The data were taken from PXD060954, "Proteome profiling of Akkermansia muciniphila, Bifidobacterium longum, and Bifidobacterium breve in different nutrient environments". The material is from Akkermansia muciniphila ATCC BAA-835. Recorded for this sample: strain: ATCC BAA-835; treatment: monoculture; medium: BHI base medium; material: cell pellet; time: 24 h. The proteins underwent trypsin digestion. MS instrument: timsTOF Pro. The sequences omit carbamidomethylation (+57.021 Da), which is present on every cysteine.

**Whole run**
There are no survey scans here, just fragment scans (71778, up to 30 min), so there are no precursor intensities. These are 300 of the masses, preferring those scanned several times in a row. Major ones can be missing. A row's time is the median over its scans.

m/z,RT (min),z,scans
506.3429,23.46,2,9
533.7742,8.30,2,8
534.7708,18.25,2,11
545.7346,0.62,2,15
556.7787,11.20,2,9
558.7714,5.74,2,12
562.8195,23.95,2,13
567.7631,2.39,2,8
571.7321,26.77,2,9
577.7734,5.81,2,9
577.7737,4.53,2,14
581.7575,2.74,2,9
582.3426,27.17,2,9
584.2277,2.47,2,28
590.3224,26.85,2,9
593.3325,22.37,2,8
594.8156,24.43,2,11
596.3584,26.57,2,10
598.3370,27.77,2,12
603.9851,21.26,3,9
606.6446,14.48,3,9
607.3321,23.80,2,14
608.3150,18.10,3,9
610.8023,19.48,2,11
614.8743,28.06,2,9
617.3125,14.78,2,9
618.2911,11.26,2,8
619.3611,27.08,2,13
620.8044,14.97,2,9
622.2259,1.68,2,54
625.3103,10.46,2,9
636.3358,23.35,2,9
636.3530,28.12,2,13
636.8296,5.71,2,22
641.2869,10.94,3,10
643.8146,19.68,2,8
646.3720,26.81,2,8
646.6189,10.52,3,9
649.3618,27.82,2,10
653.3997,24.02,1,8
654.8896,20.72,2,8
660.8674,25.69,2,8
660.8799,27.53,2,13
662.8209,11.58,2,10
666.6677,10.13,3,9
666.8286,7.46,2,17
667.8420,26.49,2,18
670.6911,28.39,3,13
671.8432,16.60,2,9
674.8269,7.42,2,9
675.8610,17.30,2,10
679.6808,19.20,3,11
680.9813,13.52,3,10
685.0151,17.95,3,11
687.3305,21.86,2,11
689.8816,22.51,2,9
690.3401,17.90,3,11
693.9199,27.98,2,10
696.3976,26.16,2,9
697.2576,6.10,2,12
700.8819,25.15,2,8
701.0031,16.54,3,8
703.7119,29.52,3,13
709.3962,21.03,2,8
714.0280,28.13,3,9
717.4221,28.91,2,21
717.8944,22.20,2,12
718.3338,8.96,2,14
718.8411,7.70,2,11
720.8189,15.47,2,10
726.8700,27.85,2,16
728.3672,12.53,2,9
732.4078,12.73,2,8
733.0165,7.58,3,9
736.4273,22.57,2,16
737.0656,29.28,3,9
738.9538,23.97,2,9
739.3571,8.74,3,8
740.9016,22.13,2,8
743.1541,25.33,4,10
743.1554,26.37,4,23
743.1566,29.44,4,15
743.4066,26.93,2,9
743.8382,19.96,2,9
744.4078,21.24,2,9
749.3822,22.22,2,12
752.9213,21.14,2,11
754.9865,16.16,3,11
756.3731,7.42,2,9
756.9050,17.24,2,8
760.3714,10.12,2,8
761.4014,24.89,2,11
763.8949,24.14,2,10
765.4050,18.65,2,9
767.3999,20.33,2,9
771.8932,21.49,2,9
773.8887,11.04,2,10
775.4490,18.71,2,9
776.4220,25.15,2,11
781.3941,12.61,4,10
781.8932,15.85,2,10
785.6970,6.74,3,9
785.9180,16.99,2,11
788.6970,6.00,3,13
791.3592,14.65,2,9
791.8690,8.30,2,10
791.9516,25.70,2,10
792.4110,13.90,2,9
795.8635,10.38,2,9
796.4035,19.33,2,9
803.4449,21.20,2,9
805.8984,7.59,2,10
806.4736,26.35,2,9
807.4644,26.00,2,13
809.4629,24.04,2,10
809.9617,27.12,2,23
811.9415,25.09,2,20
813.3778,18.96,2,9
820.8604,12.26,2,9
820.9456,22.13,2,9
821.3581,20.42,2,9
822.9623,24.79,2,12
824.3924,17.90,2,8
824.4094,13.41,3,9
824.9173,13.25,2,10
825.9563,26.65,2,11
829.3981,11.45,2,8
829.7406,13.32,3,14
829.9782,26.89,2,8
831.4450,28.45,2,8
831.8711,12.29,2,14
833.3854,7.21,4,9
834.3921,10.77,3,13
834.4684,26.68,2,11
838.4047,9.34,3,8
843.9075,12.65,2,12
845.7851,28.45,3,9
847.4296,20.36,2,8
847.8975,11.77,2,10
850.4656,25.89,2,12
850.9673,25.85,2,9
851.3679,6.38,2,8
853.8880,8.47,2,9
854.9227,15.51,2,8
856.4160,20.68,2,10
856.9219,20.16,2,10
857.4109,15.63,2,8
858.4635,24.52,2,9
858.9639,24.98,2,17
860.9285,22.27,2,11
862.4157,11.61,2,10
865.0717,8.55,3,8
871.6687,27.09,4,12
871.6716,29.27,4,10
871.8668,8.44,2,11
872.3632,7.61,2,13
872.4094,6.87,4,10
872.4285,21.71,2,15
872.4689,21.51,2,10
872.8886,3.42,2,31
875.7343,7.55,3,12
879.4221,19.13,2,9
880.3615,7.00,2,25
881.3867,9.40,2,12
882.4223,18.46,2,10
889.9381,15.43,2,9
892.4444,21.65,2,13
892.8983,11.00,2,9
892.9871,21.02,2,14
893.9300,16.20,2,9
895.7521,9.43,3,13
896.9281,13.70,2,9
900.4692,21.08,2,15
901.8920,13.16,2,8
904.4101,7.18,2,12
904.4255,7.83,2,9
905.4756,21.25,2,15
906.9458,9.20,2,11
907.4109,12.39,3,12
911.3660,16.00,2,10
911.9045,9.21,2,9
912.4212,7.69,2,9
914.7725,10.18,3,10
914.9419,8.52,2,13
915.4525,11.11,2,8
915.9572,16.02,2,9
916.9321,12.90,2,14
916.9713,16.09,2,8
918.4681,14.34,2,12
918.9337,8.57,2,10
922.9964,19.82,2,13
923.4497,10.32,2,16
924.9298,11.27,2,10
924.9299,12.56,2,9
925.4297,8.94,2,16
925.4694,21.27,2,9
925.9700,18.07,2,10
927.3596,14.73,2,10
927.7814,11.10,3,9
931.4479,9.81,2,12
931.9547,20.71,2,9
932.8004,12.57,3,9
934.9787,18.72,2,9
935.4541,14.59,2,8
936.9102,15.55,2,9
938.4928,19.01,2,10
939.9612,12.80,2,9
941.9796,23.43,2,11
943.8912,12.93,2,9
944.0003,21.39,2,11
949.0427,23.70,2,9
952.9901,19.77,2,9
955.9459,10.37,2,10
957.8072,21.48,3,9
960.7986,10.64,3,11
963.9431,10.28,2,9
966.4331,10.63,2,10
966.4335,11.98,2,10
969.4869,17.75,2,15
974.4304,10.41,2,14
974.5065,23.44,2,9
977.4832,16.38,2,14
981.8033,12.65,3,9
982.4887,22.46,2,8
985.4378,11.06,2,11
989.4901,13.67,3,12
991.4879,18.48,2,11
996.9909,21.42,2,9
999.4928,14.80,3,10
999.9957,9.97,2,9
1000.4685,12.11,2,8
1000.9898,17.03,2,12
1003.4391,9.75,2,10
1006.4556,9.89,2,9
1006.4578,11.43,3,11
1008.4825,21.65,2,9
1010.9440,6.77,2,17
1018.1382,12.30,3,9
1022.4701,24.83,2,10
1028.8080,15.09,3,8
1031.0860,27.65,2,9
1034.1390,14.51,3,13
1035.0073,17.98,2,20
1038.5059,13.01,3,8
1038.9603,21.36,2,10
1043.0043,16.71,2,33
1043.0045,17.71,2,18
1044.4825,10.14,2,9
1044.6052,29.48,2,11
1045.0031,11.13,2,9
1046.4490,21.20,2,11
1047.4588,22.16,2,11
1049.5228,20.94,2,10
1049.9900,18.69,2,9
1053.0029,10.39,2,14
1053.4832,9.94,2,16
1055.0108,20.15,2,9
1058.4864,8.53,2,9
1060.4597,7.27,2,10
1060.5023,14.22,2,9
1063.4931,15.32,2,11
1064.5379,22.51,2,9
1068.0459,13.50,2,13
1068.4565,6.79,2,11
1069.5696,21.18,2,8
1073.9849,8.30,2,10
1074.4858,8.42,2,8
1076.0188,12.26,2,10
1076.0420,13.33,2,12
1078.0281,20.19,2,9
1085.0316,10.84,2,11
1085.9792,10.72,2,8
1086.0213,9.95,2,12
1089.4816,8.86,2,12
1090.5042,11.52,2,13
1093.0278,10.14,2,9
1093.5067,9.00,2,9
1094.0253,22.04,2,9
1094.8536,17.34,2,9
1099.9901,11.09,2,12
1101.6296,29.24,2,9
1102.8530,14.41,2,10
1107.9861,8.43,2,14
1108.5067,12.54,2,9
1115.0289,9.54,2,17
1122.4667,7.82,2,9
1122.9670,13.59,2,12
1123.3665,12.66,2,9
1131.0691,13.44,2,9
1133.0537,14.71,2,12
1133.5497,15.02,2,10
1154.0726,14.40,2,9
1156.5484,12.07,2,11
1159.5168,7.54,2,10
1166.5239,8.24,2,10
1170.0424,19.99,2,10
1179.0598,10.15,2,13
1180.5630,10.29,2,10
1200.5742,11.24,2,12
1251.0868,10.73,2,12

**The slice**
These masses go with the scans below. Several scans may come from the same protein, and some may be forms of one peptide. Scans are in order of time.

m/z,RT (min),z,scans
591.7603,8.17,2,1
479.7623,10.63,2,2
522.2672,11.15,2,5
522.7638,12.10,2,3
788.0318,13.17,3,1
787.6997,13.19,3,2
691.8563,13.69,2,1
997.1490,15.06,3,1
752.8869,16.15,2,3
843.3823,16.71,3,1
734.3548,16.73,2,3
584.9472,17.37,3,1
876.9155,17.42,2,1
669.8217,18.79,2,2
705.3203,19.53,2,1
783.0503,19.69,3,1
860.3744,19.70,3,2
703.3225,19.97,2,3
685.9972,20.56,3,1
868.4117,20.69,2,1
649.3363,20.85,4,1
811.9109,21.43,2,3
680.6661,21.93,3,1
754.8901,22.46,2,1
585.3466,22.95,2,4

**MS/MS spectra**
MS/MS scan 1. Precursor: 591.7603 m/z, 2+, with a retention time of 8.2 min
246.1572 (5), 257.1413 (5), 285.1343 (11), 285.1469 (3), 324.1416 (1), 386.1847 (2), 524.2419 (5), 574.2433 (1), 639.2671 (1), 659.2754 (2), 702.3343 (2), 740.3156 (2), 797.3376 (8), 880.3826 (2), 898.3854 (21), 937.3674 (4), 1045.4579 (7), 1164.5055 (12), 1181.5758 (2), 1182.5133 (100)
Putative peptide: HFTGTDYDAR (confident, 99%)
From: Alpha amylase catalytic region (Amuc_1812, B2UN19)
Matched peaks: 246.1572 -> y2 +AR, 524.2419 -> y4 +YD, 639.2671 -> y5 +D, 740.3156 -> y6 +T, 797.3376 -> y7 +G, 898.3854 -> y8 +T, 1045.4579 -> y9 +F, 285.1343 -> b2 +HF, 386.1847 -> b3 +T, 659.2754 -> b6 +GTD, 937.3674 -> b8 +YD, 880.3826 -> y8-H2O, 257.1413 -> a2, 1182.5133 -> precursor

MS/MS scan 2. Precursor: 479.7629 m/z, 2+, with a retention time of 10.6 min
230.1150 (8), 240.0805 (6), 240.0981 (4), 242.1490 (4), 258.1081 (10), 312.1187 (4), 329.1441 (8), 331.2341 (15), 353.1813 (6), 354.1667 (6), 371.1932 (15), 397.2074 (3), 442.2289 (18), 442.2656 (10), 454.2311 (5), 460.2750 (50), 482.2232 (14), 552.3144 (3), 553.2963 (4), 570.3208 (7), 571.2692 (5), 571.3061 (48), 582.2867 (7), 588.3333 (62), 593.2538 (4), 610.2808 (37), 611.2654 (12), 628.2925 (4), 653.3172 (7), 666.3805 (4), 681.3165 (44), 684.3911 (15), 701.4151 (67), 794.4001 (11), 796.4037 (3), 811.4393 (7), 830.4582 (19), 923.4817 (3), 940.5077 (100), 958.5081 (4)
Putative peptide: QELQEAIK (confident, 99%)
From: Alpha amylase catalytic region (Amuc_1812, B2UN19)
Matched peaks: 331.2341 -> y3 +AIK, 460.2750 -> y4 +E, 588.3333 -> y5 +Q, 701.4151 -> y6 +L, 830.4582 -> y7 +E, 258.1081 -> b2 +QE, 371.1932 -> b3 +L, 628.2925 -> b5 +QE, 442.2656 -> y4-H2O, 570.3208 -> y5-H2O, 571.3061 -> y5-NH3, 684.3911 -> y6-NH3, 240.0981 -> b2-H2O, 353.1813 -> b3-H2O, 354.1667 -> b3-NH3, 482.2232 -> b4-NH3, 610.2808 -> b5-H2O, 611.2654 -> b5-NH3, 681.3165 -> b6-H2O, 794.4001 -> b7-H2O, 230.1150 -> a2, 242.1490 -> internal LQ, 329.1441 -> internal QEA, 442.2289 -> internal LQEA

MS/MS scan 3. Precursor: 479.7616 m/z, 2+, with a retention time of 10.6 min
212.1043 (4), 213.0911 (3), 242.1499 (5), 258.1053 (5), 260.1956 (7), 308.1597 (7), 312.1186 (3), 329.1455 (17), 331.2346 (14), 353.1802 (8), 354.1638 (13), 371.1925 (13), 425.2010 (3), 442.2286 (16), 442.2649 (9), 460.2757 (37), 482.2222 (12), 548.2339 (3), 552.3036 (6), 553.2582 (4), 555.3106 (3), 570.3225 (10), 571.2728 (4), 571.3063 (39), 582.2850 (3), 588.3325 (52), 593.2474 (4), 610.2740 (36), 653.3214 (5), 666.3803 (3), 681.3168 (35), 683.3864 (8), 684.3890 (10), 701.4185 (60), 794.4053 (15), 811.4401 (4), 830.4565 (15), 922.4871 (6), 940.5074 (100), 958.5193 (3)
The same precursor as scan 2 and at about the same time. Shared peaks include that scan's b2, b3, y3, y4, y5, y6 and y7.
Putative peptide: QELQEAIK (confident, 99%)
From: Alpha amylase catalytic region (Amuc_1812, B2UN19)
Matched peaks: 260.1956 -> y2 +IK, 331.2346 -> y3 +A, 460.2757 -> y4 +E, 588.3325 -> y5 +Q, 701.4185 -> y6 +L, 830.4565 -> y7 +E, 258.1053 -> b2 +QE, 371.1925 -> b3 +L, 442.2649 -> y4-H2O, 570.3225 -> y5-H2O, 571.3063 -> y5-NH3, 684.3890 -> y6-NH3, 353.1802 -> b3-H2O, 354.1638 -> b3-NH3, 482.2222 -> b4-NH3, 610.2740 -> b5-H2O, 681.3168 -> b6-H2O, 794.4053 -> b7-H2O, 958.5193 -> precursor, 242.1499 -> internal LQ, 329.1455 -> internal QEA, 442.2286 -> internal LQEA

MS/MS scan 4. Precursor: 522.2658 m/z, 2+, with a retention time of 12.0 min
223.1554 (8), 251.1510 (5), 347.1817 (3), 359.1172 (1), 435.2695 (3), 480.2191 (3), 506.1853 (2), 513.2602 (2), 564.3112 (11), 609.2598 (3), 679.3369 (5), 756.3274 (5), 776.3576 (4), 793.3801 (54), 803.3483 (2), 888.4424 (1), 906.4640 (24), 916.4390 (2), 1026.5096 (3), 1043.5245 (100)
Putative peptide: HINDEFIR (confident, 99%)
From: Alpha amylase catalytic region (Amuc_1812, B2UN19)
Matched peaks: 435.2695 -> y3 +FIR, 564.3112 -> y4 +E, 679.3369 -> y5 +D, 793.3801 -> y6 +N, 906.4640 -> y7 +I, 251.1510 -> b2 +HI, 480.2191 -> b4 +ND, 609.2598 -> b5 +E, 756.3274 -> b6 +F, 776.3576 -> y6-NH3, 347.1817 -> b3-H2O, 223.1554 -> a2, 513.2602 -> precursor-H2O++, 1043.5245 -> precursor, 359.1172 -> internal NDE, 506.1853 -> internal NDEF

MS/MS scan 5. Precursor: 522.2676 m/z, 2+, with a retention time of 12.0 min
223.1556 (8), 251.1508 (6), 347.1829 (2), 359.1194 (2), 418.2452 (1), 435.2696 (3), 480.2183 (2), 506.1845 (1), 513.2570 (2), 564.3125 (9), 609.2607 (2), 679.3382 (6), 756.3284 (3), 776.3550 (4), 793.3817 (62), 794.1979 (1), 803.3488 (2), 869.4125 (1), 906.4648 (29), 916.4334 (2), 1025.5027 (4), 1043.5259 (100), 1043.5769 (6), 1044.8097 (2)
The same precursor as scan 4 and at about the same time. Recurring here: that scan's b4, b5, b6, y3, y4, y5, y6 and y7.
Putative peptide: HINDEFIR (confident, 99%)
From: Alpha amylase catalytic region (Amuc_1812, B2UN19)
Matched peaks: 435.2696 -> y3 +FIR, 564.3125 -> y4 +E, 679.3382 -> y5 +D, 793.3817 -> y6 +N, 906.4648 -> y7 +I, 251.1508 -> b2 +HI, 480.2183 -> b4 +ND, 609.2607 -> b5 +E, 756.3284 -> b6 +F, 869.4125 -> b7 +I, 418.2452 -> y3-NH3, 776.3550 -> y6-NH3, 347.1829 -> b3-H2O, 223.1556 -> a2, 513.2570 -> precursor-H2O++, 1043.5259 -> precursor, 359.1194 -> internal NDE, 506.1845 -> internal NDEF

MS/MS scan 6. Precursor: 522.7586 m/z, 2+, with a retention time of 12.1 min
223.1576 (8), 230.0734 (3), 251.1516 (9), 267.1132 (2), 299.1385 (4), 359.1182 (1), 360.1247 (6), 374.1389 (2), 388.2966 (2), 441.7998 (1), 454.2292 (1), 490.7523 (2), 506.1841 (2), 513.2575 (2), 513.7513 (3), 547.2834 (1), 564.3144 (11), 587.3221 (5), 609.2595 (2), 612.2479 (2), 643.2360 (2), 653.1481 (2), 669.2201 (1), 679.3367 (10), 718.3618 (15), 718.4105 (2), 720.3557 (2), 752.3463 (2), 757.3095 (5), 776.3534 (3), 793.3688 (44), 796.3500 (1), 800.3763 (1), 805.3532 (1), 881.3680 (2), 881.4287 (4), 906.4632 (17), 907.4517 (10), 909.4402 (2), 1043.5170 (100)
Compared with scan 5, the neutral mass is about 0.98 Da heavier. The peaks in common include that scan's b2, y4 and y5. Moved by the same mass: that scan's b6 to 757.3095, y7 to 907.4517.
Putative peptide: HIN[Deamidated]DEFIR (confident, 98%)
From: Alpha amylase catalytic region (Amuc_1812, B2UN19)
Matched peaks: 564.3144 -> y4, 679.3367 -> y5 +D, 907.4517 -> y7 +IN[Deamidated], 454.2292 -> y7++, 251.1516 -> b2 +HI, 757.3095 -> b6, 547.2834 -> y4-NH3, 776.3534 -> y6-H2O, 223.1576 -> a2, 513.7513 -> precursor-H2O++

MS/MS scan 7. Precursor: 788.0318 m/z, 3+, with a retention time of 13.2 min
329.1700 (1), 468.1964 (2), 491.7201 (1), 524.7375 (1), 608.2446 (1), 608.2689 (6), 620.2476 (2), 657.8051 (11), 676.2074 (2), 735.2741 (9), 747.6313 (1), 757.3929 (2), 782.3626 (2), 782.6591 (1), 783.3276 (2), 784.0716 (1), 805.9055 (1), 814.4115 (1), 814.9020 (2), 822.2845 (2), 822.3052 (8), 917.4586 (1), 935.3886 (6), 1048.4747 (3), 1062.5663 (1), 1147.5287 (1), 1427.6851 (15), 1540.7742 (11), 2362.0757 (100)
Putative peptide: VGDEEHPHSGVAVLISN[Deamidated]GEDGDK (probable, 90%)
From: Alpha amylase catalytic region (Amuc_1812, B2UN19)
Matched peaks: 620.2476 -> y6, 735.2741 -> y7 +N[Deamidated], 822.3052 -> y8 +S, 935.3886 -> y9 +I, 468.1964 -> y9++, 1048.4747 -> y10 +L, 524.7375 -> y10++, 1147.5287 -> y11 +V, 608.2689 -> b12++, 657.8051 -> b13++ +V, 1427.6851 -> b14 +L, 1540.7742 -> b15 +I, 814.4115 -> b16++ +S, 782.3626 -> precursor-NH3+++, 2362.0757 -> precursor

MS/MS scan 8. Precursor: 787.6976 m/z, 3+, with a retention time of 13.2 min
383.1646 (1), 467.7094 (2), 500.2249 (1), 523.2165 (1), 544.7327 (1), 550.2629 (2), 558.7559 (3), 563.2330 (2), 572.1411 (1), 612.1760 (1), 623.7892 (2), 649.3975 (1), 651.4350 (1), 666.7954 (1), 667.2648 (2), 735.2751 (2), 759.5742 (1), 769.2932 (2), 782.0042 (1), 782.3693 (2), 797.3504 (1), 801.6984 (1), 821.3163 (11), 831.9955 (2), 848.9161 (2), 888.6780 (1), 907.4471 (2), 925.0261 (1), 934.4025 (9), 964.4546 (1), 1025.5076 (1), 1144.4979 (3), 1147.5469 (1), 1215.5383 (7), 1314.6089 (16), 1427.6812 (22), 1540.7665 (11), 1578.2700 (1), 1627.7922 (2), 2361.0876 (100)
Against scan 7, the neutral mass is about 1.00 Da lighter. Recurring here: scan 7's b14 and b15. Shifted by that mass: that scan's y8 to 821.3163, y9 to 934.4025.
Putative peptide: VGDEEHPHSGVAVLISNGEDGDK (probable, 90%)
From: Alpha amylase catalytic region (Amuc_1812, B2UN19)
Matched peaks: 563.2330 -> y5, 821.3163 -> y8 +SNG, 934.4025 -> y9 +I, 467.7094 -> y9++, 667.2648 -> b6, 523.2165 -> b10++, 1144.4979 -> b11 +V, 1215.5383 -> b12 +A, 1314.6089 -> b13 +V, 1427.6812 -> b14 +L, 1540.7665 -> b15 +I, 1627.7922 -> b16 +S, 964.4546 -> b19++ +NGE, 907.4471 -> y18-H2O++, 2361.0876 -> precursor

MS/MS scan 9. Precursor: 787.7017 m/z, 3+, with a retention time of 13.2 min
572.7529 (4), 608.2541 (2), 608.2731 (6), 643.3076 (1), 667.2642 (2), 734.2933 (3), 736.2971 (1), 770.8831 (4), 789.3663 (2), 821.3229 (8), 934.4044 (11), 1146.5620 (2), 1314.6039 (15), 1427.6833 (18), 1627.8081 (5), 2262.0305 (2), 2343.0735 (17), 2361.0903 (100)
Same precursor as scan 8 and at about the same time. The peaks in common include that scan's b6, b13, b14, b16, y8 and y9.
Putative peptide: VGDEEHPHSGVAVLISNGEDGDK (probable, 90%)
From: Alpha amylase catalytic region (Amuc_1812, B2UN19)
Matched peaks: 734.2933 -> y7, 821.3229 -> y8 +S, 934.4044 -> y9 +I, 1146.5620 -> y11 +VL, 2262.0305 -> y22, 667.2642 -> b6, 572.7529 -> b11++, 608.2731 -> b12++ +A, 1314.6039 -> b13 +V, 1427.6833 -> b14 +L, 770.8831 -> b15++ +I, 1627.8081 -> b16 +S, 2361.0903 -> precursor

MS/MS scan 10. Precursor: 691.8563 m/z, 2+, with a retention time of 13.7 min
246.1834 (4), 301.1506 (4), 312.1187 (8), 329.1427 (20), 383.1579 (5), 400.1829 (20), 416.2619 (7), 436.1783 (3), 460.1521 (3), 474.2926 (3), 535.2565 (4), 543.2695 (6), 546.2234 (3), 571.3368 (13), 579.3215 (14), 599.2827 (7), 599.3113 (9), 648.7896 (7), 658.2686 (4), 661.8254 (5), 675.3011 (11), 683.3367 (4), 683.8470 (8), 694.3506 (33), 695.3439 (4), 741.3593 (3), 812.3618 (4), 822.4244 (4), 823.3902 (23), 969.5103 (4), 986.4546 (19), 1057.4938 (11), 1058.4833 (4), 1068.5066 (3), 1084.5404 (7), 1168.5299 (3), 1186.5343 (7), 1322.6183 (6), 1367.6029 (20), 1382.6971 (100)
Putative peptide: ANLDFNHPEVVK (probable, 90%)
From: Alpha amylase catalytic region (Amuc_1812, B2UN19)
Matched peaks: 246.1834 -> y2 +VK, 474.2926 -> y4 +EV, 571.3368 -> y5 +P, 969.5103 -> y8 +FNH, 1084.5404 -> y9 +D, 599.3113 -> y10++ +L, 675.3011 -> b6, 812.3618 -> b7 +H, 658.2686 -> b6-NH3, 683.3367 -> precursor-NH3++, 1382.6971 -> precursor

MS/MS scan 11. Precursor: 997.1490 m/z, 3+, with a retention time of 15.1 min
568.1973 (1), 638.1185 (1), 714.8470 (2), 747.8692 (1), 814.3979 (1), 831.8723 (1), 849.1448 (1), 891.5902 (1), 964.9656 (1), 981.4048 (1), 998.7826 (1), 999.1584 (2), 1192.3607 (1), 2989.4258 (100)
Putative peptide: not identified

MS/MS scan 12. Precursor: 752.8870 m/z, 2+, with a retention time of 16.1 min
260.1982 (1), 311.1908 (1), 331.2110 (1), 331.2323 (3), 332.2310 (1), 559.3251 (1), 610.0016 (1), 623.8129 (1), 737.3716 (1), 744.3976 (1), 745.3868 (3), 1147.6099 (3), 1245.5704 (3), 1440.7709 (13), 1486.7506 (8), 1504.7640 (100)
Putative peptide: ELDLDGM[Oxidation]RLDAIK (probable, 90%)
From: Alpha amylase catalytic region (Amuc_1812, B2UN19)
Matched peaks: 260.1982 -> y2 +IK, 331.2323 -> y3 +A, 1147.6099 -> y10, 1245.5704 -> b11, 1504.7640 -> precursor

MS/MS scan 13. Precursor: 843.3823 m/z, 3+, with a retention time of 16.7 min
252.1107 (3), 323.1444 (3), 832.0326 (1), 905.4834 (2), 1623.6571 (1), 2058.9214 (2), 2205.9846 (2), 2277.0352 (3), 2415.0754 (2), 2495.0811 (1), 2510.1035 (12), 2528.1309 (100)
Putative peptide: NHAFGEQNYYFDHPNTIGFTR (possible, 60%)
From: Alpha amylase catalytic region (Amuc_1812, B2UN19), if the peptide is right
Matched peaks: 905.4834 -> y8, 2058.9214 -> y17, 2205.9846 -> y18 +F, 2277.0352 -> y19 +A, 252.1107 -> b2 +NH, 323.1444 -> b3 +A, 1623.6571 -> b13, 2528.1309 -> precursor

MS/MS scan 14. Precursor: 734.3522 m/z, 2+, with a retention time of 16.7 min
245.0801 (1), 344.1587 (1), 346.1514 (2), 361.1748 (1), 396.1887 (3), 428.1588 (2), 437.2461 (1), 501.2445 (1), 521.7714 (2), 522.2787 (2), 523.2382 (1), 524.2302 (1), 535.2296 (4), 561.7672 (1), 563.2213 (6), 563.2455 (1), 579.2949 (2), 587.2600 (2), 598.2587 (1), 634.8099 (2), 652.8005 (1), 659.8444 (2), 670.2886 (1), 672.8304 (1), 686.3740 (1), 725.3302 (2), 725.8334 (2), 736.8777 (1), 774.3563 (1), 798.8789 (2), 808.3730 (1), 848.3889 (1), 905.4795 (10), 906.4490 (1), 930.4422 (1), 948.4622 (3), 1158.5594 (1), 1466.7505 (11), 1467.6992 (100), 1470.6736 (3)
Putative peptide: YFDHPNTIGFTR (likely, 75%)
From: Alpha amylase catalytic region (Amuc_1812, B2UN19), if the peptide is right
Matched peaks: 905.4795 -> y8, 521.7714 -> y9++ +H, 563.2213 -> b4, 523.2382 -> b9++, 535.2296 -> a4, 725.8334 -> precursor-NH3++, 1467.6992 -> precursor

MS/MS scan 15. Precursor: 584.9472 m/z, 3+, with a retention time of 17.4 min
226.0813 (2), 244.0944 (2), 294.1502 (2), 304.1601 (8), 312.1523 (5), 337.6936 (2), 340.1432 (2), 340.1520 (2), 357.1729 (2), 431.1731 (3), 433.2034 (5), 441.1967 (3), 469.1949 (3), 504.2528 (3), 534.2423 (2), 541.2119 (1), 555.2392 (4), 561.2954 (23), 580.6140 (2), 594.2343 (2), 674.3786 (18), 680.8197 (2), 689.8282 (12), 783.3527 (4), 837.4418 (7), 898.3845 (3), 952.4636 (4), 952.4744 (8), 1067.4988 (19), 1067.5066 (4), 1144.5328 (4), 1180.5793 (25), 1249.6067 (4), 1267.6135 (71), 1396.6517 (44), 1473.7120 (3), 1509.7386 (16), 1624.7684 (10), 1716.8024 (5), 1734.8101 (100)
Putative peptide: QDLESLDDYLKEER (confident, 99%)
From: Alpha amylase catalytic region (Amuc_1812, B2UN19)
Matched peaks: 304.1601 -> y2 +ER, 433.2034 -> y3 +E, 561.2954 -> y4 +K, 674.3786 -> y5 +L, 337.6936 -> y5++, 837.4418 -> y6 +Y, 952.4744 -> y7 +D, 1067.4988 -> y8 +D, 1180.5793 -> y9 +L, 1267.6135 -> y10 +S, 1396.6517 -> y11 +E, 1509.7386 -> y12 +L, 1624.7684 -> y13 +D, 244.0944 -> b2 +QD, 357.1729 -> b3 +L, 1249.6067 -> y10-H2O, 689.8282 -> y11-H2O++, 226.0813 -> b2-H2O, 340.1520 -> b3-NH3, 469.1949 -> b4-NH3, 555.2392 -> b5-H2O, 783.3527 -> b7-H2O, 898.3845 -> b8-H2O, 431.1731 -> internal SLDD

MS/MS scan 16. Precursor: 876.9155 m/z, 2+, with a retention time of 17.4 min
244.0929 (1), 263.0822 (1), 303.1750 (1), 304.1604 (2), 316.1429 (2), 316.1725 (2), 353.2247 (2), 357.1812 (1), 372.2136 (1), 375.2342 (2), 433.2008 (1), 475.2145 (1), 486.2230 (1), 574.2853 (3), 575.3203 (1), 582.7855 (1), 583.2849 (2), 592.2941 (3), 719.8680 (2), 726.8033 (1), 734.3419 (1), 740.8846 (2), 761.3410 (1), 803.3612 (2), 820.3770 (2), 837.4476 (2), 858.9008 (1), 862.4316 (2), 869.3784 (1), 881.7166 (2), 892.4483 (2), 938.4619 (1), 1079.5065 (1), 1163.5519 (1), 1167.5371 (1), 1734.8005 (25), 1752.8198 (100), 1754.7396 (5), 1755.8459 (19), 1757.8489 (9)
Same neutral mass as scan 15, at another charge and at about the same time. Shared peaks include scan 15's b2, b3, y2, y3 and y6.
Putative peptide: QDLESLDDYLKEER (probable, 90%)
From: Alpha amylase catalytic region (Amuc_1812, B2UN19)
Matched peaks: 304.1604 -> y2 +ER, 433.2008 -> y3 +E, 837.4476 -> y6 +YLK, 244.0929 -> b2 +QD, 357.1812 -> b3 +L, 486.2230 -> b4 +E, 1163.5519 -> y9-NH3, 1752.8198 -> precursor

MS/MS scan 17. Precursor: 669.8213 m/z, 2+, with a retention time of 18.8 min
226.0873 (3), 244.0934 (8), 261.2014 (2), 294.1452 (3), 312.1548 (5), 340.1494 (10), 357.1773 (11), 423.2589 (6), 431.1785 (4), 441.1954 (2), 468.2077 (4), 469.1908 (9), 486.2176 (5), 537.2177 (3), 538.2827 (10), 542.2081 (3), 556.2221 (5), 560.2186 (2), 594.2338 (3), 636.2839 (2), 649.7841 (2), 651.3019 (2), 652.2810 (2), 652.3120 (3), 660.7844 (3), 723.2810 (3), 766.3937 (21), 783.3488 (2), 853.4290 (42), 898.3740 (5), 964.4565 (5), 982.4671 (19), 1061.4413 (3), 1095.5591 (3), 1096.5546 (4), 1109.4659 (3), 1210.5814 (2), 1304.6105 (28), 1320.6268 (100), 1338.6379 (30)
Against scan 16, this peptide measures about 414.19 Da lighter. Recurring here: scan 16's b2, b3 and b4. Moved by the same mass: that scan's y6 to 423.2589 (y3 here).
Putative peptide: QDLESLDDYLK (confident, 99%)
From: Alpha amylase catalytic region (Amuc_1812, B2UN19)
Matched peaks: 423.2589 -> y3 +YLK, 538.2827 -> y4 +D, 766.3937 -> y6 +LD, 853.4290 -> y7 +S, 982.4671 -> y8 +E, 1095.5591 -> y9 +L, 1210.5814 -> y10 +D, 244.0934 -> b2 +QD, 357.1773 -> b3 +L, 486.2176 -> b4 +E, 636.2839 -> y5-NH3, 964.4565 -> y8-H2O, 340.1494 -> b3-NH3, 468.2077 -> b4-H2O, 469.1908 -> b4-NH3, 556.2221 -> b5-NH3, 783.3488 -> b7-H2O, 898.3740 -> b8-H2O, 1061.4413 -> b9-H2O, 1338.6379 -> precursor, 431.1785 -> internal SLDD

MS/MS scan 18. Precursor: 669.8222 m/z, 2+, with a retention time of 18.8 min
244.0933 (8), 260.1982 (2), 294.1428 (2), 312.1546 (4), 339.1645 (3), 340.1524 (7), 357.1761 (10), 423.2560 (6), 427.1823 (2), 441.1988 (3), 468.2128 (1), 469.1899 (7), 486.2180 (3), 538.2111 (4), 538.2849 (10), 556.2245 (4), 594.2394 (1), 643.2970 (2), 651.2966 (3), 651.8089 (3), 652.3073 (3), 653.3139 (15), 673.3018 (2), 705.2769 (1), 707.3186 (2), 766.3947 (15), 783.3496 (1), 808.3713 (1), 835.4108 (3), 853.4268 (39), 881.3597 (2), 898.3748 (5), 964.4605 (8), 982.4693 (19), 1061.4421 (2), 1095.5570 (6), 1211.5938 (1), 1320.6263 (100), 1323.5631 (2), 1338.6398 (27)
The same precursor as scan 17 and at about the same time. The peaks in common include scan 17's b3, b4, y3, y4, y6, y7, y8 and y9.
Putative peptide: QDLESLDDYLK (confident, 99%)
From: Alpha amylase catalytic region (Amuc_1812, B2UN19)
Matched peaks: 260.1982 -> y2 +LK, 423.2560 -> y3 +Y, 538.2849 -> y4 +D, 653.3139 -> y5 +D, 766.3947 -> y6 +L, 853.4268 -> y7 +S, 982.4693 -> y8 +E, 1095.5570 -> y9 +L, 244.0933 -> b2 +QD, 357.1761 -> b3 +L, 486.2180 -> b4 +E, 835.4108 -> y7-H2O, 964.4605 -> y8-H2O, 339.1645 -> b3-H2O, 340.1524 -> b3-NH3, 468.2128 -> b4-H2O, 469.1899 -> b4-NH3, 556.2245 -> b5-NH3, 783.3496 -> b7-H2O, 898.3748 -> b8-H2O, 1061.4421 -> b9-H2O, 1338.6398 -> precursor

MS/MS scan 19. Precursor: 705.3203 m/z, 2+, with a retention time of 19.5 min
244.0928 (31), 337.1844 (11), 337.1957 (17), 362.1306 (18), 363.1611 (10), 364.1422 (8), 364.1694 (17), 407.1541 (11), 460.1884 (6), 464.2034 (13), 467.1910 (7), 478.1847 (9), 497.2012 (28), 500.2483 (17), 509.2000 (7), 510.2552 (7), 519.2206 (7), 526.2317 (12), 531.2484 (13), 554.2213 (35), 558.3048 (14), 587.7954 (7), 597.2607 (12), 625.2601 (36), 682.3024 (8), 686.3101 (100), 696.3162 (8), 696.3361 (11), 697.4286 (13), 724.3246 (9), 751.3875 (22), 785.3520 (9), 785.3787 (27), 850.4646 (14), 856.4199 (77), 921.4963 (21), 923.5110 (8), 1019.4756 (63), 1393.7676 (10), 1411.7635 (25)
Putative peptide: GADFYAVGEYW[Trp->Kynurenin]K (probable, 90%)
From: Alpha amylase catalytic region (Amuc_1812, B2UN19)
Matched peaks: 337.1844 -> y2 +W[Trp->Kynurenin]K, 500.2483 -> y3 +Y, 686.3101 -> y5 +GE, 785.3787 -> y6 +V, 856.4199 -> y7 +A, 1019.4756 -> y8 +Y, 244.0928 -> b3 +GAD, 554.2213 -> b5 +FY, 625.2601 -> b6 +A, 724.3246 -> b7 +V, 597.2607 -> a6, 696.3361 -> a7, 696.3162 -> precursor-H2O++, 497.2012 -> internal ADFY

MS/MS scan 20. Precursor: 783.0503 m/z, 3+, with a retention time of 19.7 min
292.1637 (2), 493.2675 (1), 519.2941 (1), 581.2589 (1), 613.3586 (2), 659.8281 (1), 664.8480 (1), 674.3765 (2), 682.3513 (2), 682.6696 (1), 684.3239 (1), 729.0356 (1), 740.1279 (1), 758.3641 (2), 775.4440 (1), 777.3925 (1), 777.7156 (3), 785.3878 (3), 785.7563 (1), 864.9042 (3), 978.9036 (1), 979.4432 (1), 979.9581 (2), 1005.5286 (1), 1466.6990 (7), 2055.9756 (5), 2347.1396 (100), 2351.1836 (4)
Putative peptide: YKVDLFDVPLHYNM[Oxidation]YQASK (possible, 60%)
From: Alpha amylase catalytic region (Amuc_1812, B2UN19), if the peptide is right
Matched peaks: 684.3239 -> y11++, 1466.6990 -> y12 +V, 864.9042 -> y14++ +FD, 2055.9756 -> y17 +VDL, 292.1637 -> b2 +YK, 2347.1396 -> precursor

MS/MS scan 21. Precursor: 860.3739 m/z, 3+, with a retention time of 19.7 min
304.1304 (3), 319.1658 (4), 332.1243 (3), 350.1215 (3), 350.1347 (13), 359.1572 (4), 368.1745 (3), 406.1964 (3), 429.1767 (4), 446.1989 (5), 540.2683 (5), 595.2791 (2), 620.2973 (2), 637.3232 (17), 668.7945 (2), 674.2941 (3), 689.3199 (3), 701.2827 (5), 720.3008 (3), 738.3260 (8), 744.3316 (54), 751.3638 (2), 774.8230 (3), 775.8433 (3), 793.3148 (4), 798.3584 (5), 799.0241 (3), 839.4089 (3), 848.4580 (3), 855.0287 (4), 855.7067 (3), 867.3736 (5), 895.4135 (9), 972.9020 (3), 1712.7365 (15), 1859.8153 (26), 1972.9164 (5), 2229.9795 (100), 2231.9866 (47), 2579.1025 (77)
Putative peptide: EGYPCIFYGDYYGVSGNPPMHR (possible, 45%); alternatively EGYPCLFYGDYYGVSGNPPMHR (possible, 45%)
From: Alpha amylase catalytic region (Amuc_1812, B2UN19)
Matched peaks (top candidate): 540.2683 -> y4, 637.3232 -> y5 +P, 319.1658 -> y5++, 751.3638 -> y6 +N, 895.4135 -> y8 +SG, 689.3199 -> y12++, 1712.7365 -> y15 +YGD, 1859.8153 -> y16 +F, 1972.9164 -> y17 +I, 2229.9795 -> y19 +PC, 798.3584 -> y20+++ +Y, 350.1347 -> b3 +EGY, 720.3008 -> b6 +PCI, 867.3736 -> b7 +F, 620.2973 -> y5-NH3, 738.3260 -> y13-NH3++, 332.1243 -> b3-H2O, 429.1767 -> b4-H2O, 2579.1025 -> precursor

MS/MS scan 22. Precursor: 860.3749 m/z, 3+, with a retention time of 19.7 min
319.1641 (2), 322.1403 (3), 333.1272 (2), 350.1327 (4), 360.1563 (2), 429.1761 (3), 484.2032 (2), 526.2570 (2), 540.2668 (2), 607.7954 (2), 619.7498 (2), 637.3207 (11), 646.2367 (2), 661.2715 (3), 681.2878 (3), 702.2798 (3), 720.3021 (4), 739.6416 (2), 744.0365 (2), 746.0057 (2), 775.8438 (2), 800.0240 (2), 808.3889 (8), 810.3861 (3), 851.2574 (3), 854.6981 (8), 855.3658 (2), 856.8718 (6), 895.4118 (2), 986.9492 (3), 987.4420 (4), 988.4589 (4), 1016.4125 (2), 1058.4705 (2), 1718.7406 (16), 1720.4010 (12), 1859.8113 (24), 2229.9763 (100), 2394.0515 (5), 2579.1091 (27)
Putative peptide: EGYPCIFYGDYYGVSGNPPMHR (possible, 45%); alternatively EGYPCLFYGDYYGVSGNPPMHR (possible, 45%)
From: Alpha amylase catalytic region (Amuc_1812, B2UN19)
Matched peaks (top candidate): 540.2668 -> y4, 637.3207 -> y5 +P, 319.1641 -> y5++, 808.3889 -> y7 +GN, 895.4118 -> y8 +S, 526.2570 -> y10++ +GV, 856.8718 -> y15++, 1859.8113 -> y16 +F, 986.9492 -> y17++ +I, 2229.9763 -> y19 +PC, 350.1327 -> b3 +EGY, 720.3021 -> b6 +PCI, 429.1761 -> b4-H2O, 322.1403 -> a3, 854.6981 -> precursor-NH3+++, 2579.1091 -> precursor, 987.4420 -> y17++ isotope

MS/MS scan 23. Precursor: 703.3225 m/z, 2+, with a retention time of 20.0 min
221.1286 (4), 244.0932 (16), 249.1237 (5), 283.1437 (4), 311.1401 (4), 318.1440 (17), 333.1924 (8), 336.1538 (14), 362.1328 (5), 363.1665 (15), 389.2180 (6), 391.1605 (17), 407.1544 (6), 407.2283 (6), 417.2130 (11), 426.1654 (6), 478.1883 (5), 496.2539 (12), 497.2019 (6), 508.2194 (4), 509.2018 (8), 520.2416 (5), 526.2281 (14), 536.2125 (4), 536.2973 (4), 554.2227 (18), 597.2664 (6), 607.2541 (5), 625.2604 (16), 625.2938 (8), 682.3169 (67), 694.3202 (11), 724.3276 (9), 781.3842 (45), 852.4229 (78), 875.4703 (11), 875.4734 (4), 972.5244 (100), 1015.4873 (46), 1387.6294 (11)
Relative to scan 19, this peptide measures about 4.00 Da lighter. The peaks in common include that scan's b3, b5, b6 and b7. Shifted by that mass: that scan's y2 to 333.1924, y3 to 496.2539, y5 to 682.3169, y6 to 781.3842, y7 to 852.4229.
Putative peptide: GADFYAVGEYWK (confident, 99%)
From: Alpha amylase catalytic region (Amuc_1812, B2UN19)
Matched peaks: 333.1924 -> y2 +WK, 496.2539 -> y3 +Y, 625.2938 -> y4 +E, 682.3169 -> y5 +G, 781.3842 -> y6 +V, 852.4229 -> y7 +A, 1015.4873 -> y8 +Y, 244.0932 -> b3 +GAD, 391.1605 -> b4 +F, 554.2227 -> b5 +Y, 625.2604 -> b6 +A, 724.3276 -> b7 +V, 536.2125 -> b5-H2O, 607.2541 -> b6-H2O, 363.1665 -> a4, 526.2281 -> a5, 597.2664 -> a6, 694.3202 -> precursor-H2O++, 283.1437 -> internal FY-CO, 311.1401 -> internal FY, 426.1654 -> internal DFY, 497.2019 -> internal ADFY

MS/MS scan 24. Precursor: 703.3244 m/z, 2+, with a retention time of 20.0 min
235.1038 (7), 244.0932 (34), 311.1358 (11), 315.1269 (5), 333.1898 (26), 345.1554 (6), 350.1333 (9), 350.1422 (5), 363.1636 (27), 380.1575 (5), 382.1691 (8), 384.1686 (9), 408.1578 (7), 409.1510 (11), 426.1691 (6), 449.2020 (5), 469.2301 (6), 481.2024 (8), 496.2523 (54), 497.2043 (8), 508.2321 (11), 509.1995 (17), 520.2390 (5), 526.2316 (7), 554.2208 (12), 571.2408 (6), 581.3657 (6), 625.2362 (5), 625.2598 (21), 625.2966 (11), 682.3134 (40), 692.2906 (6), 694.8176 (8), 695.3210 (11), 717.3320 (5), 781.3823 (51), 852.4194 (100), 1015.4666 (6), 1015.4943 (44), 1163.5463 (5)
Same precursor as scan 23 and at about the same time. Shared peaks include scan 23's b5, b6, y2, y3, y4, y5, y6 and y7.
Putative peptide: GADFYAVGEYWK (confident, 99%)
From: Alpha amylase catalytic region (Amuc_1812, B2UN19)
Matched peaks: 333.1898 -> y2 +WK, 496.2523 -> y3 +Y, 625.2966 -> y4 +E, 682.3134 -> y5 +G, 781.3823 -> y6 +V, 852.4194 -> y7 +A, 244.0932 -> b3 +GAD, 554.2208 -> b5 +FY, 625.2598 -> b6 +A, 235.1038 -> internal YA, 311.1358 -> internal FY, 350.1333 -> internal GEY, 449.2020 -> internal VGEY

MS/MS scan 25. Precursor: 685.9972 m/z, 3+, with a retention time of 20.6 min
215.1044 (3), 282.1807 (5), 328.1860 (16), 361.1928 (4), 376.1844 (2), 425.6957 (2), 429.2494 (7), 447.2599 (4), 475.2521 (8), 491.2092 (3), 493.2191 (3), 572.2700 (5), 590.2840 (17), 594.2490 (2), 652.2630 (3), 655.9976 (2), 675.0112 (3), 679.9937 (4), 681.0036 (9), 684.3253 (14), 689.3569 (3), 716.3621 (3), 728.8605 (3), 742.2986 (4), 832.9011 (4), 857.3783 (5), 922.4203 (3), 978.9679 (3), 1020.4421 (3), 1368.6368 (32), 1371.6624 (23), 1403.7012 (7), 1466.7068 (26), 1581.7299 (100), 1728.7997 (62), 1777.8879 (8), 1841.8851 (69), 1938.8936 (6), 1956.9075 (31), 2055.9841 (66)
Putative peptide: VDLFDVPLHYNM[Oxidation]YQASK (confident, 99%)
From: Alpha amylase catalytic region (Amuc_1812, B2UN19)
Matched peaks: 857.3783 -> y7, 1020.4421 -> y8 +Y, 684.3253 -> y11++ +PLH, 1466.7068 -> y12 +V, 1581.7299 -> y13 +D, 1728.7997 -> y14 +F, 1841.8851 -> y15 +L, 1956.9075 -> y16 +D, 978.9679 -> y16++, 215.1044 -> b2 +VD, 328.1860 -> b3 +L, 475.2521 -> b4 +F, 590.2840 -> b5 +D, 689.3569 -> b6 +V, 1777.8879 -> y15-CH4SO, 1938.8936 -> y16-H2O, 572.2700 -> b5-H2O, 447.2599 -> a4, 679.9937 -> precursor-H2O+++, 2055.9841 -> precursor, 376.1844 -> internal DLF, 491.2092 -> internal DLFD

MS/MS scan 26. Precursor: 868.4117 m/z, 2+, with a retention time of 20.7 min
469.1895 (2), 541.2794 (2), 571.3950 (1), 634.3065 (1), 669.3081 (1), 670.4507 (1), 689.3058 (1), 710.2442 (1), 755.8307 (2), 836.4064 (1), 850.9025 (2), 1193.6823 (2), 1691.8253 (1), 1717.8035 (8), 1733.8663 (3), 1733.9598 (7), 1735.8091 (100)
Putative peptide: [Gln->pyro-Glu]-QDLESLDDYLKEER (possible, 60%)
From: Alpha amylase catalytic region (Amuc_1812, B2UN19), if the peptide is right
Matched peaks: 634.3065 -> y10++, 469.1895 -> b4, 669.3081 -> b6 +SL, 1735.8091 -> precursor

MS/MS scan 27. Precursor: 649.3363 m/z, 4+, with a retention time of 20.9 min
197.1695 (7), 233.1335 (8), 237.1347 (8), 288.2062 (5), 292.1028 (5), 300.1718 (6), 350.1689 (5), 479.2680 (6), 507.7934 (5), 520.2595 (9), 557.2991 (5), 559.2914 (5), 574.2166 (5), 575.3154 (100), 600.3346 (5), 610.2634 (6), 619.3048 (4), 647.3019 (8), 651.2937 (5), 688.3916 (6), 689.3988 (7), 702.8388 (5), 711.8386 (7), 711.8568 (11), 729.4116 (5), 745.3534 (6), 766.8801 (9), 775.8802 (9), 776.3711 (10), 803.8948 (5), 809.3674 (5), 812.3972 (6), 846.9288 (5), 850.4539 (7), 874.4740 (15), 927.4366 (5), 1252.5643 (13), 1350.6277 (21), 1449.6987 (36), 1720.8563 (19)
Putative peptide: LKEDAPHLEEMGVTAVWIPPAYK (probable, 90%)
From: Alpha amylase catalytic region (Amuc_1812, B2UN19)
Matched peaks: 575.3154 -> y5, 688.3916 -> y6 +I, 874.4740 -> y7 +W, 557.2991 -> b5, 647.3019 -> b11++, 1350.6277 -> b12 +G, 1449.6987 -> b13 +V, 775.8802 -> b14++ +T, 1720.8563 -> b16 +AV, 766.8801 -> b14-H2O++

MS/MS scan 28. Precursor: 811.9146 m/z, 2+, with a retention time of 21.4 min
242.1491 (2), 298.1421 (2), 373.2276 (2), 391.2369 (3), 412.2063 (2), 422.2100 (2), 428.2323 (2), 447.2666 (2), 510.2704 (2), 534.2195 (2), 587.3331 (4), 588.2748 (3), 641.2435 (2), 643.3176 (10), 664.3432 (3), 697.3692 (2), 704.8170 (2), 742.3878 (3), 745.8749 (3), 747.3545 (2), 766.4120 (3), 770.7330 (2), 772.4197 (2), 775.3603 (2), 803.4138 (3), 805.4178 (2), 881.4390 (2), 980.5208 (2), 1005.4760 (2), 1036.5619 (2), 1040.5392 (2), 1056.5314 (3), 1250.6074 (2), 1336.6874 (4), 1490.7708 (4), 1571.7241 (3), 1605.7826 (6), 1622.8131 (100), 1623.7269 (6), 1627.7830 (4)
Putative peptide: YKVDLFDVPLHYN (confident, 99%)
From: Alpha amylase catalytic region (Amuc_1812, B2UN19)
Matched peaks: 643.3176 -> y5, 742.3878 -> y6 +V, 391.2369 -> b3 +YKV, 766.4120 -> b6 +DLF, 881.4390 -> b7 +D, 980.5208 -> b8 +V, 664.3432 -> b11++ +PLH, 1490.7708 -> b12 +Y, 745.8749 -> b12++, 373.2276 -> b3-H2O, 803.4138 -> precursor-NH3++, 1622.8131 -> precursor

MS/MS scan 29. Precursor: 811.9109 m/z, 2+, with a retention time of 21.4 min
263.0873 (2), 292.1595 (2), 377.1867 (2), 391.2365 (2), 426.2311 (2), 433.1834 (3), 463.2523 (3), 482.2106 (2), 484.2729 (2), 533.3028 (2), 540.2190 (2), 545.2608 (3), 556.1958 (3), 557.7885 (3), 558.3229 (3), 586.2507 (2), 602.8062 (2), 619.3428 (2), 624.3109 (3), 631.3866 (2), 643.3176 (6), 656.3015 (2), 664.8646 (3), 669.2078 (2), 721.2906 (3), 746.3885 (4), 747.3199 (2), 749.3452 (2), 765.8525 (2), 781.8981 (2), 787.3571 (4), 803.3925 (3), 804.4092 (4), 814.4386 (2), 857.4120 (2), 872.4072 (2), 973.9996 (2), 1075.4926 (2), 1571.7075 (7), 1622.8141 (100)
Putative peptide: YKVDLFDVPLHYN (likely, 70%)
From: Alpha amylase catalytic region (Amuc_1812, B2UN19), if the peptide is right
Matched peaks: 433.1834 -> y3 +HYN, 643.3176 -> y5 +PL, 857.4120 -> y7 +DV, 391.2365 -> b3 +YKV, 619.3428 -> b5 +DL, 803.3925 -> precursor-NH3++, 1622.8141 -> precursor

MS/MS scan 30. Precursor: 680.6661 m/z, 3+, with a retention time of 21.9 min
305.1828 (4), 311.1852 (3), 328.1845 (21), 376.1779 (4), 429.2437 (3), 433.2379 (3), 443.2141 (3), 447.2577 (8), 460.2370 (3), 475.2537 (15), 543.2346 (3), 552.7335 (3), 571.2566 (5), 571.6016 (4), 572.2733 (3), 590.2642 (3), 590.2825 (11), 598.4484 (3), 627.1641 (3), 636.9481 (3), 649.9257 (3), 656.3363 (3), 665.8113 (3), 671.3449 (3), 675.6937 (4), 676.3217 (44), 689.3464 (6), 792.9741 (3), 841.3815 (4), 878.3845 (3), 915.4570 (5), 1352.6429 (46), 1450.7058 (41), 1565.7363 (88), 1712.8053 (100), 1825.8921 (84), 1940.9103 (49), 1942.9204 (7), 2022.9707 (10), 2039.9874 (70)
Against scan 25, this peptide measures about 15.99 Da lighter. Recurring here: that scan's b3, b4, b5 and b6. Moved by the same mass, divided by the ion's charge: scan 25's y7 to 841.3815, y11++ to 676.3217, y12 to 1450.7058, y13 to 1565.7363, y14 to 1712.8053.
Putative peptide: VDLFDVPLHYNMYQASK (confident, 99%)
From: Alpha amylase catalytic region (Amuc_1812, B2UN19)
Matched peaks: 305.1828 -> y3 +ASK, 433.2379 -> y4 +Q, 841.3815 -> y7 +NMY, 571.2566 -> y9++ +HY, 676.3217 -> y11++ +PL, 1450.7058 -> y12 +V, 1565.7363 -> y13 +D, 1712.8053 -> y14 +F, 571.6016 -> y14+++, 1825.8921 -> y15 +L, 1940.9103 -> y16 +D, 328.1845 -> b3 +VDL, 475.2537 -> b4 +F, 590.2825 -> b5 +D, 689.3464 -> b6 +V, 572.2733 -> b5-H2O, 671.3449 -> b6-H2O, 447.2577 -> a4, 2039.9874 -> precursor

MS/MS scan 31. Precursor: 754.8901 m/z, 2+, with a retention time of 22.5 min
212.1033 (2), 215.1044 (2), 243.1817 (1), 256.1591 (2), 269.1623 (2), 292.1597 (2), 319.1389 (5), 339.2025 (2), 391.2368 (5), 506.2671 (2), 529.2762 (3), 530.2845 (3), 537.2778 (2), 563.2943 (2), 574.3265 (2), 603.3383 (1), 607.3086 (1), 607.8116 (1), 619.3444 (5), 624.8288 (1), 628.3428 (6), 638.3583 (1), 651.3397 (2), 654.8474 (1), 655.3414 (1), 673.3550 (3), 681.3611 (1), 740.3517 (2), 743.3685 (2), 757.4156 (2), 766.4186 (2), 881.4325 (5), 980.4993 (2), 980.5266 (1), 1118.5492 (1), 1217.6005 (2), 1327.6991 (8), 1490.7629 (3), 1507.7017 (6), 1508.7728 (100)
Compared with scan 28, the neutral mass is about 114.05 Da lighter. The peaks in common include scan 28's b3, b6, b7 and b8. Shifted by that mass: that scan's y5 to 529.2762 (y4 here), y6 to 628.3428 (y5 here).
Putative peptide: YKVDLFDVPLHY (confident, 99%)
From: Alpha amylase catalytic region (Amuc_1812, B2UN19)
Matched peaks: 319.1389 -> y2 +HY, 529.2762 -> y4 +PL, 628.3428 -> y5 +V, 743.3685 -> y6 +D, 1118.5492 -> y9 +DLF, 1217.6005 -> y10 +V, 673.3550 -> y11++ +K, 391.2368 -> b3 +YKV, 506.2671 -> b4 +D, 619.3444 -> b5 +L, 766.4186 -> b6 +F, 881.4325 -> b7 +D, 980.4993 -> b8 +V, 1327.6991 -> b11 +PLH, 530.2845 -> b9-H2O++, 655.3414 -> b11-H2O++, 1508.7728 -> precursor

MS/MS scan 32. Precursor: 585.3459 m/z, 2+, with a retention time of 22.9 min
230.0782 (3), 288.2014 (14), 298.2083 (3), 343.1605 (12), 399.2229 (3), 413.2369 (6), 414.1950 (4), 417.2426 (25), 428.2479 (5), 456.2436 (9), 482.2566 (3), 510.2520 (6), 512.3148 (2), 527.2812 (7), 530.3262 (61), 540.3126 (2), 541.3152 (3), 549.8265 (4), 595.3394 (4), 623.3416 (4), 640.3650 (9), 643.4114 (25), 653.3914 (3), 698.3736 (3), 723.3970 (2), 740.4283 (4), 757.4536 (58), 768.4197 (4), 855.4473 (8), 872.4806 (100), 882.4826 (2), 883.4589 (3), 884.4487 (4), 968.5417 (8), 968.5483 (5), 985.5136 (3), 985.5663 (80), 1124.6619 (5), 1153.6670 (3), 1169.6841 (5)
Putative peptide: AIIDNLLEIR (confident, 99%)
From: Alpha amylase catalytic region (Amuc_1812, B2UN19)
Matched peaks: 288.2014 -> y2 +IR, 417.2426 -> y3 +E, 530.3262 -> y4 +L, 643.4114 -> y5 +L, 757.4536 -> y6 +N, 872.4806 -> y7 +D, 985.5663 -> y8 +I, 549.8265 -> y9++ +I, 298.2083 -> b3 +AII, 413.2369 -> b4 +D, 527.2812 -> b5 +N, 640.3650 -> b6 +L, 882.4826 -> b8 +LE, 512.3148 -> y4-H2O, 740.4283 -> y6-NH3, 855.4473 -> y7-NH3, 968.5417 -> y8-NH3, 541.3152 -> y9-NH3++, 510.2520 -> b5-NH3, 623.3416 -> b6-NH3, 1169.6841 -> precursor, 230.0782 -> internal DN, 343.1605 -> internal IDN, 456.2436 -> internal IIDN

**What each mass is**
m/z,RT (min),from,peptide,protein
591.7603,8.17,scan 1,HFTGTDYDAR,Alpha amylase catalytic region (B2UN19)
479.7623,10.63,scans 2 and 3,QELQEAIK,Alpha amylase catalytic region (B2UN19)
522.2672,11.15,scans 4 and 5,HINDEFIR,Alpha amylase catalytic region (B2UN19)
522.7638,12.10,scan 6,HIN[Deamidated]DEFIR,Alpha amylase catalytic region (B2UN19)
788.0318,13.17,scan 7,VGDEEHPHSGVAVLISN[Deamidated]GEDGDK,Alpha amylase catalytic region (B2UN19)
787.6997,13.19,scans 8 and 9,VGDEEHPHSGVAVLISNGEDGDK,Alpha amylase catalytic region (B2UN19)
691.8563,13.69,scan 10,ANLDFNHPEVVK,Alpha amylase catalytic region (B2UN19)
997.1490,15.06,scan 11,not assigned,-
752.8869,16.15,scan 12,ELDLDGM[Oxidation]RLDAIK,Alpha amylase catalytic region (B2UN19)
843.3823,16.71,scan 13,NHAFGEQNYYFDHPNTIGFTR (uncertain),"Alpha amylase catalytic region (B2UN19), if the peptide is right"
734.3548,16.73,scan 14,YFDHPNTIGFTR (uncertain),"Alpha amylase catalytic region (B2UN19), if the peptide is right"
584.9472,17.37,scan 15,QDLESLDDYLKEER,Alpha amylase catalytic region (B2UN19)
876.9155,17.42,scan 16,QDLESLDDYLKEER,Alpha amylase catalytic region (B2UN19)
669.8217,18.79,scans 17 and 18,QDLESLDDYLK,Alpha amylase catalytic region (B2UN19)
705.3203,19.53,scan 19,GADFYAVGEYW[Trp->Kynurenin]K,Alpha amylase catalytic region (B2UN19)
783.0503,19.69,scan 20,YKVDLFDVPLHYNM[Oxidation]YQASK (uncertain),"Alpha amylase catalytic region (B2UN19), if the peptide is right"
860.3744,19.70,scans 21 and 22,EGYPCIFYGDYYGVSGNPPMHR (I or L uncertain),Alpha amylase catalytic region (B2UN19)
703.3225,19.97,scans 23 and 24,GADFYAVGEYWK,Alpha amylase catalytic region (B2UN19)
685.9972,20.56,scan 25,VDLFDVPLHYNM[Oxidation]YQASK,Alpha amylase catalytic region (B2UN19)
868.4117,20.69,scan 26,[Gln->pyro-Glu]-QDLESLDDYLKEER (uncertain),"Alpha amylase catalytic region (B2UN19), if the peptide is right"
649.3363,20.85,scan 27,LKEDAPHLEEMGVTAVWIPPAYK,Alpha amylase catalytic region (B2UN19)
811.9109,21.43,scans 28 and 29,YKVDLFDVPLHYN,Alpha amylase catalytic region (B2UN19)
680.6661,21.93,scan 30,VDLFDVPLHYNMYQASK,Alpha amylase catalytic region (B2UN19)
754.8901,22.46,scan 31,YKVDLFDVPLHY,Alpha amylase catalytic region (B2UN19)
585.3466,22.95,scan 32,AIIDNLLEIR,Alpha amylase catalytic region (B2UN19)

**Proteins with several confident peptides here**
- Scans 1, 2, 3, 4, 5, 6, 7, 8, 9, 10, 12, 15, 16, 17, 18, 19, 21, 22, 23, 24, 25, 27, 28, 30, 31 and 32: 15 peptides of Alpha amylase catalytic region (Amuc_1812, B2UN19). These scans cover residues 24-46, 80-87, 158-167, 200-211, 223-243, 254-298, 357-388 and 411-433 of its 492 residues. Scans 13, 14, 20, 26 and 29 may belong here too.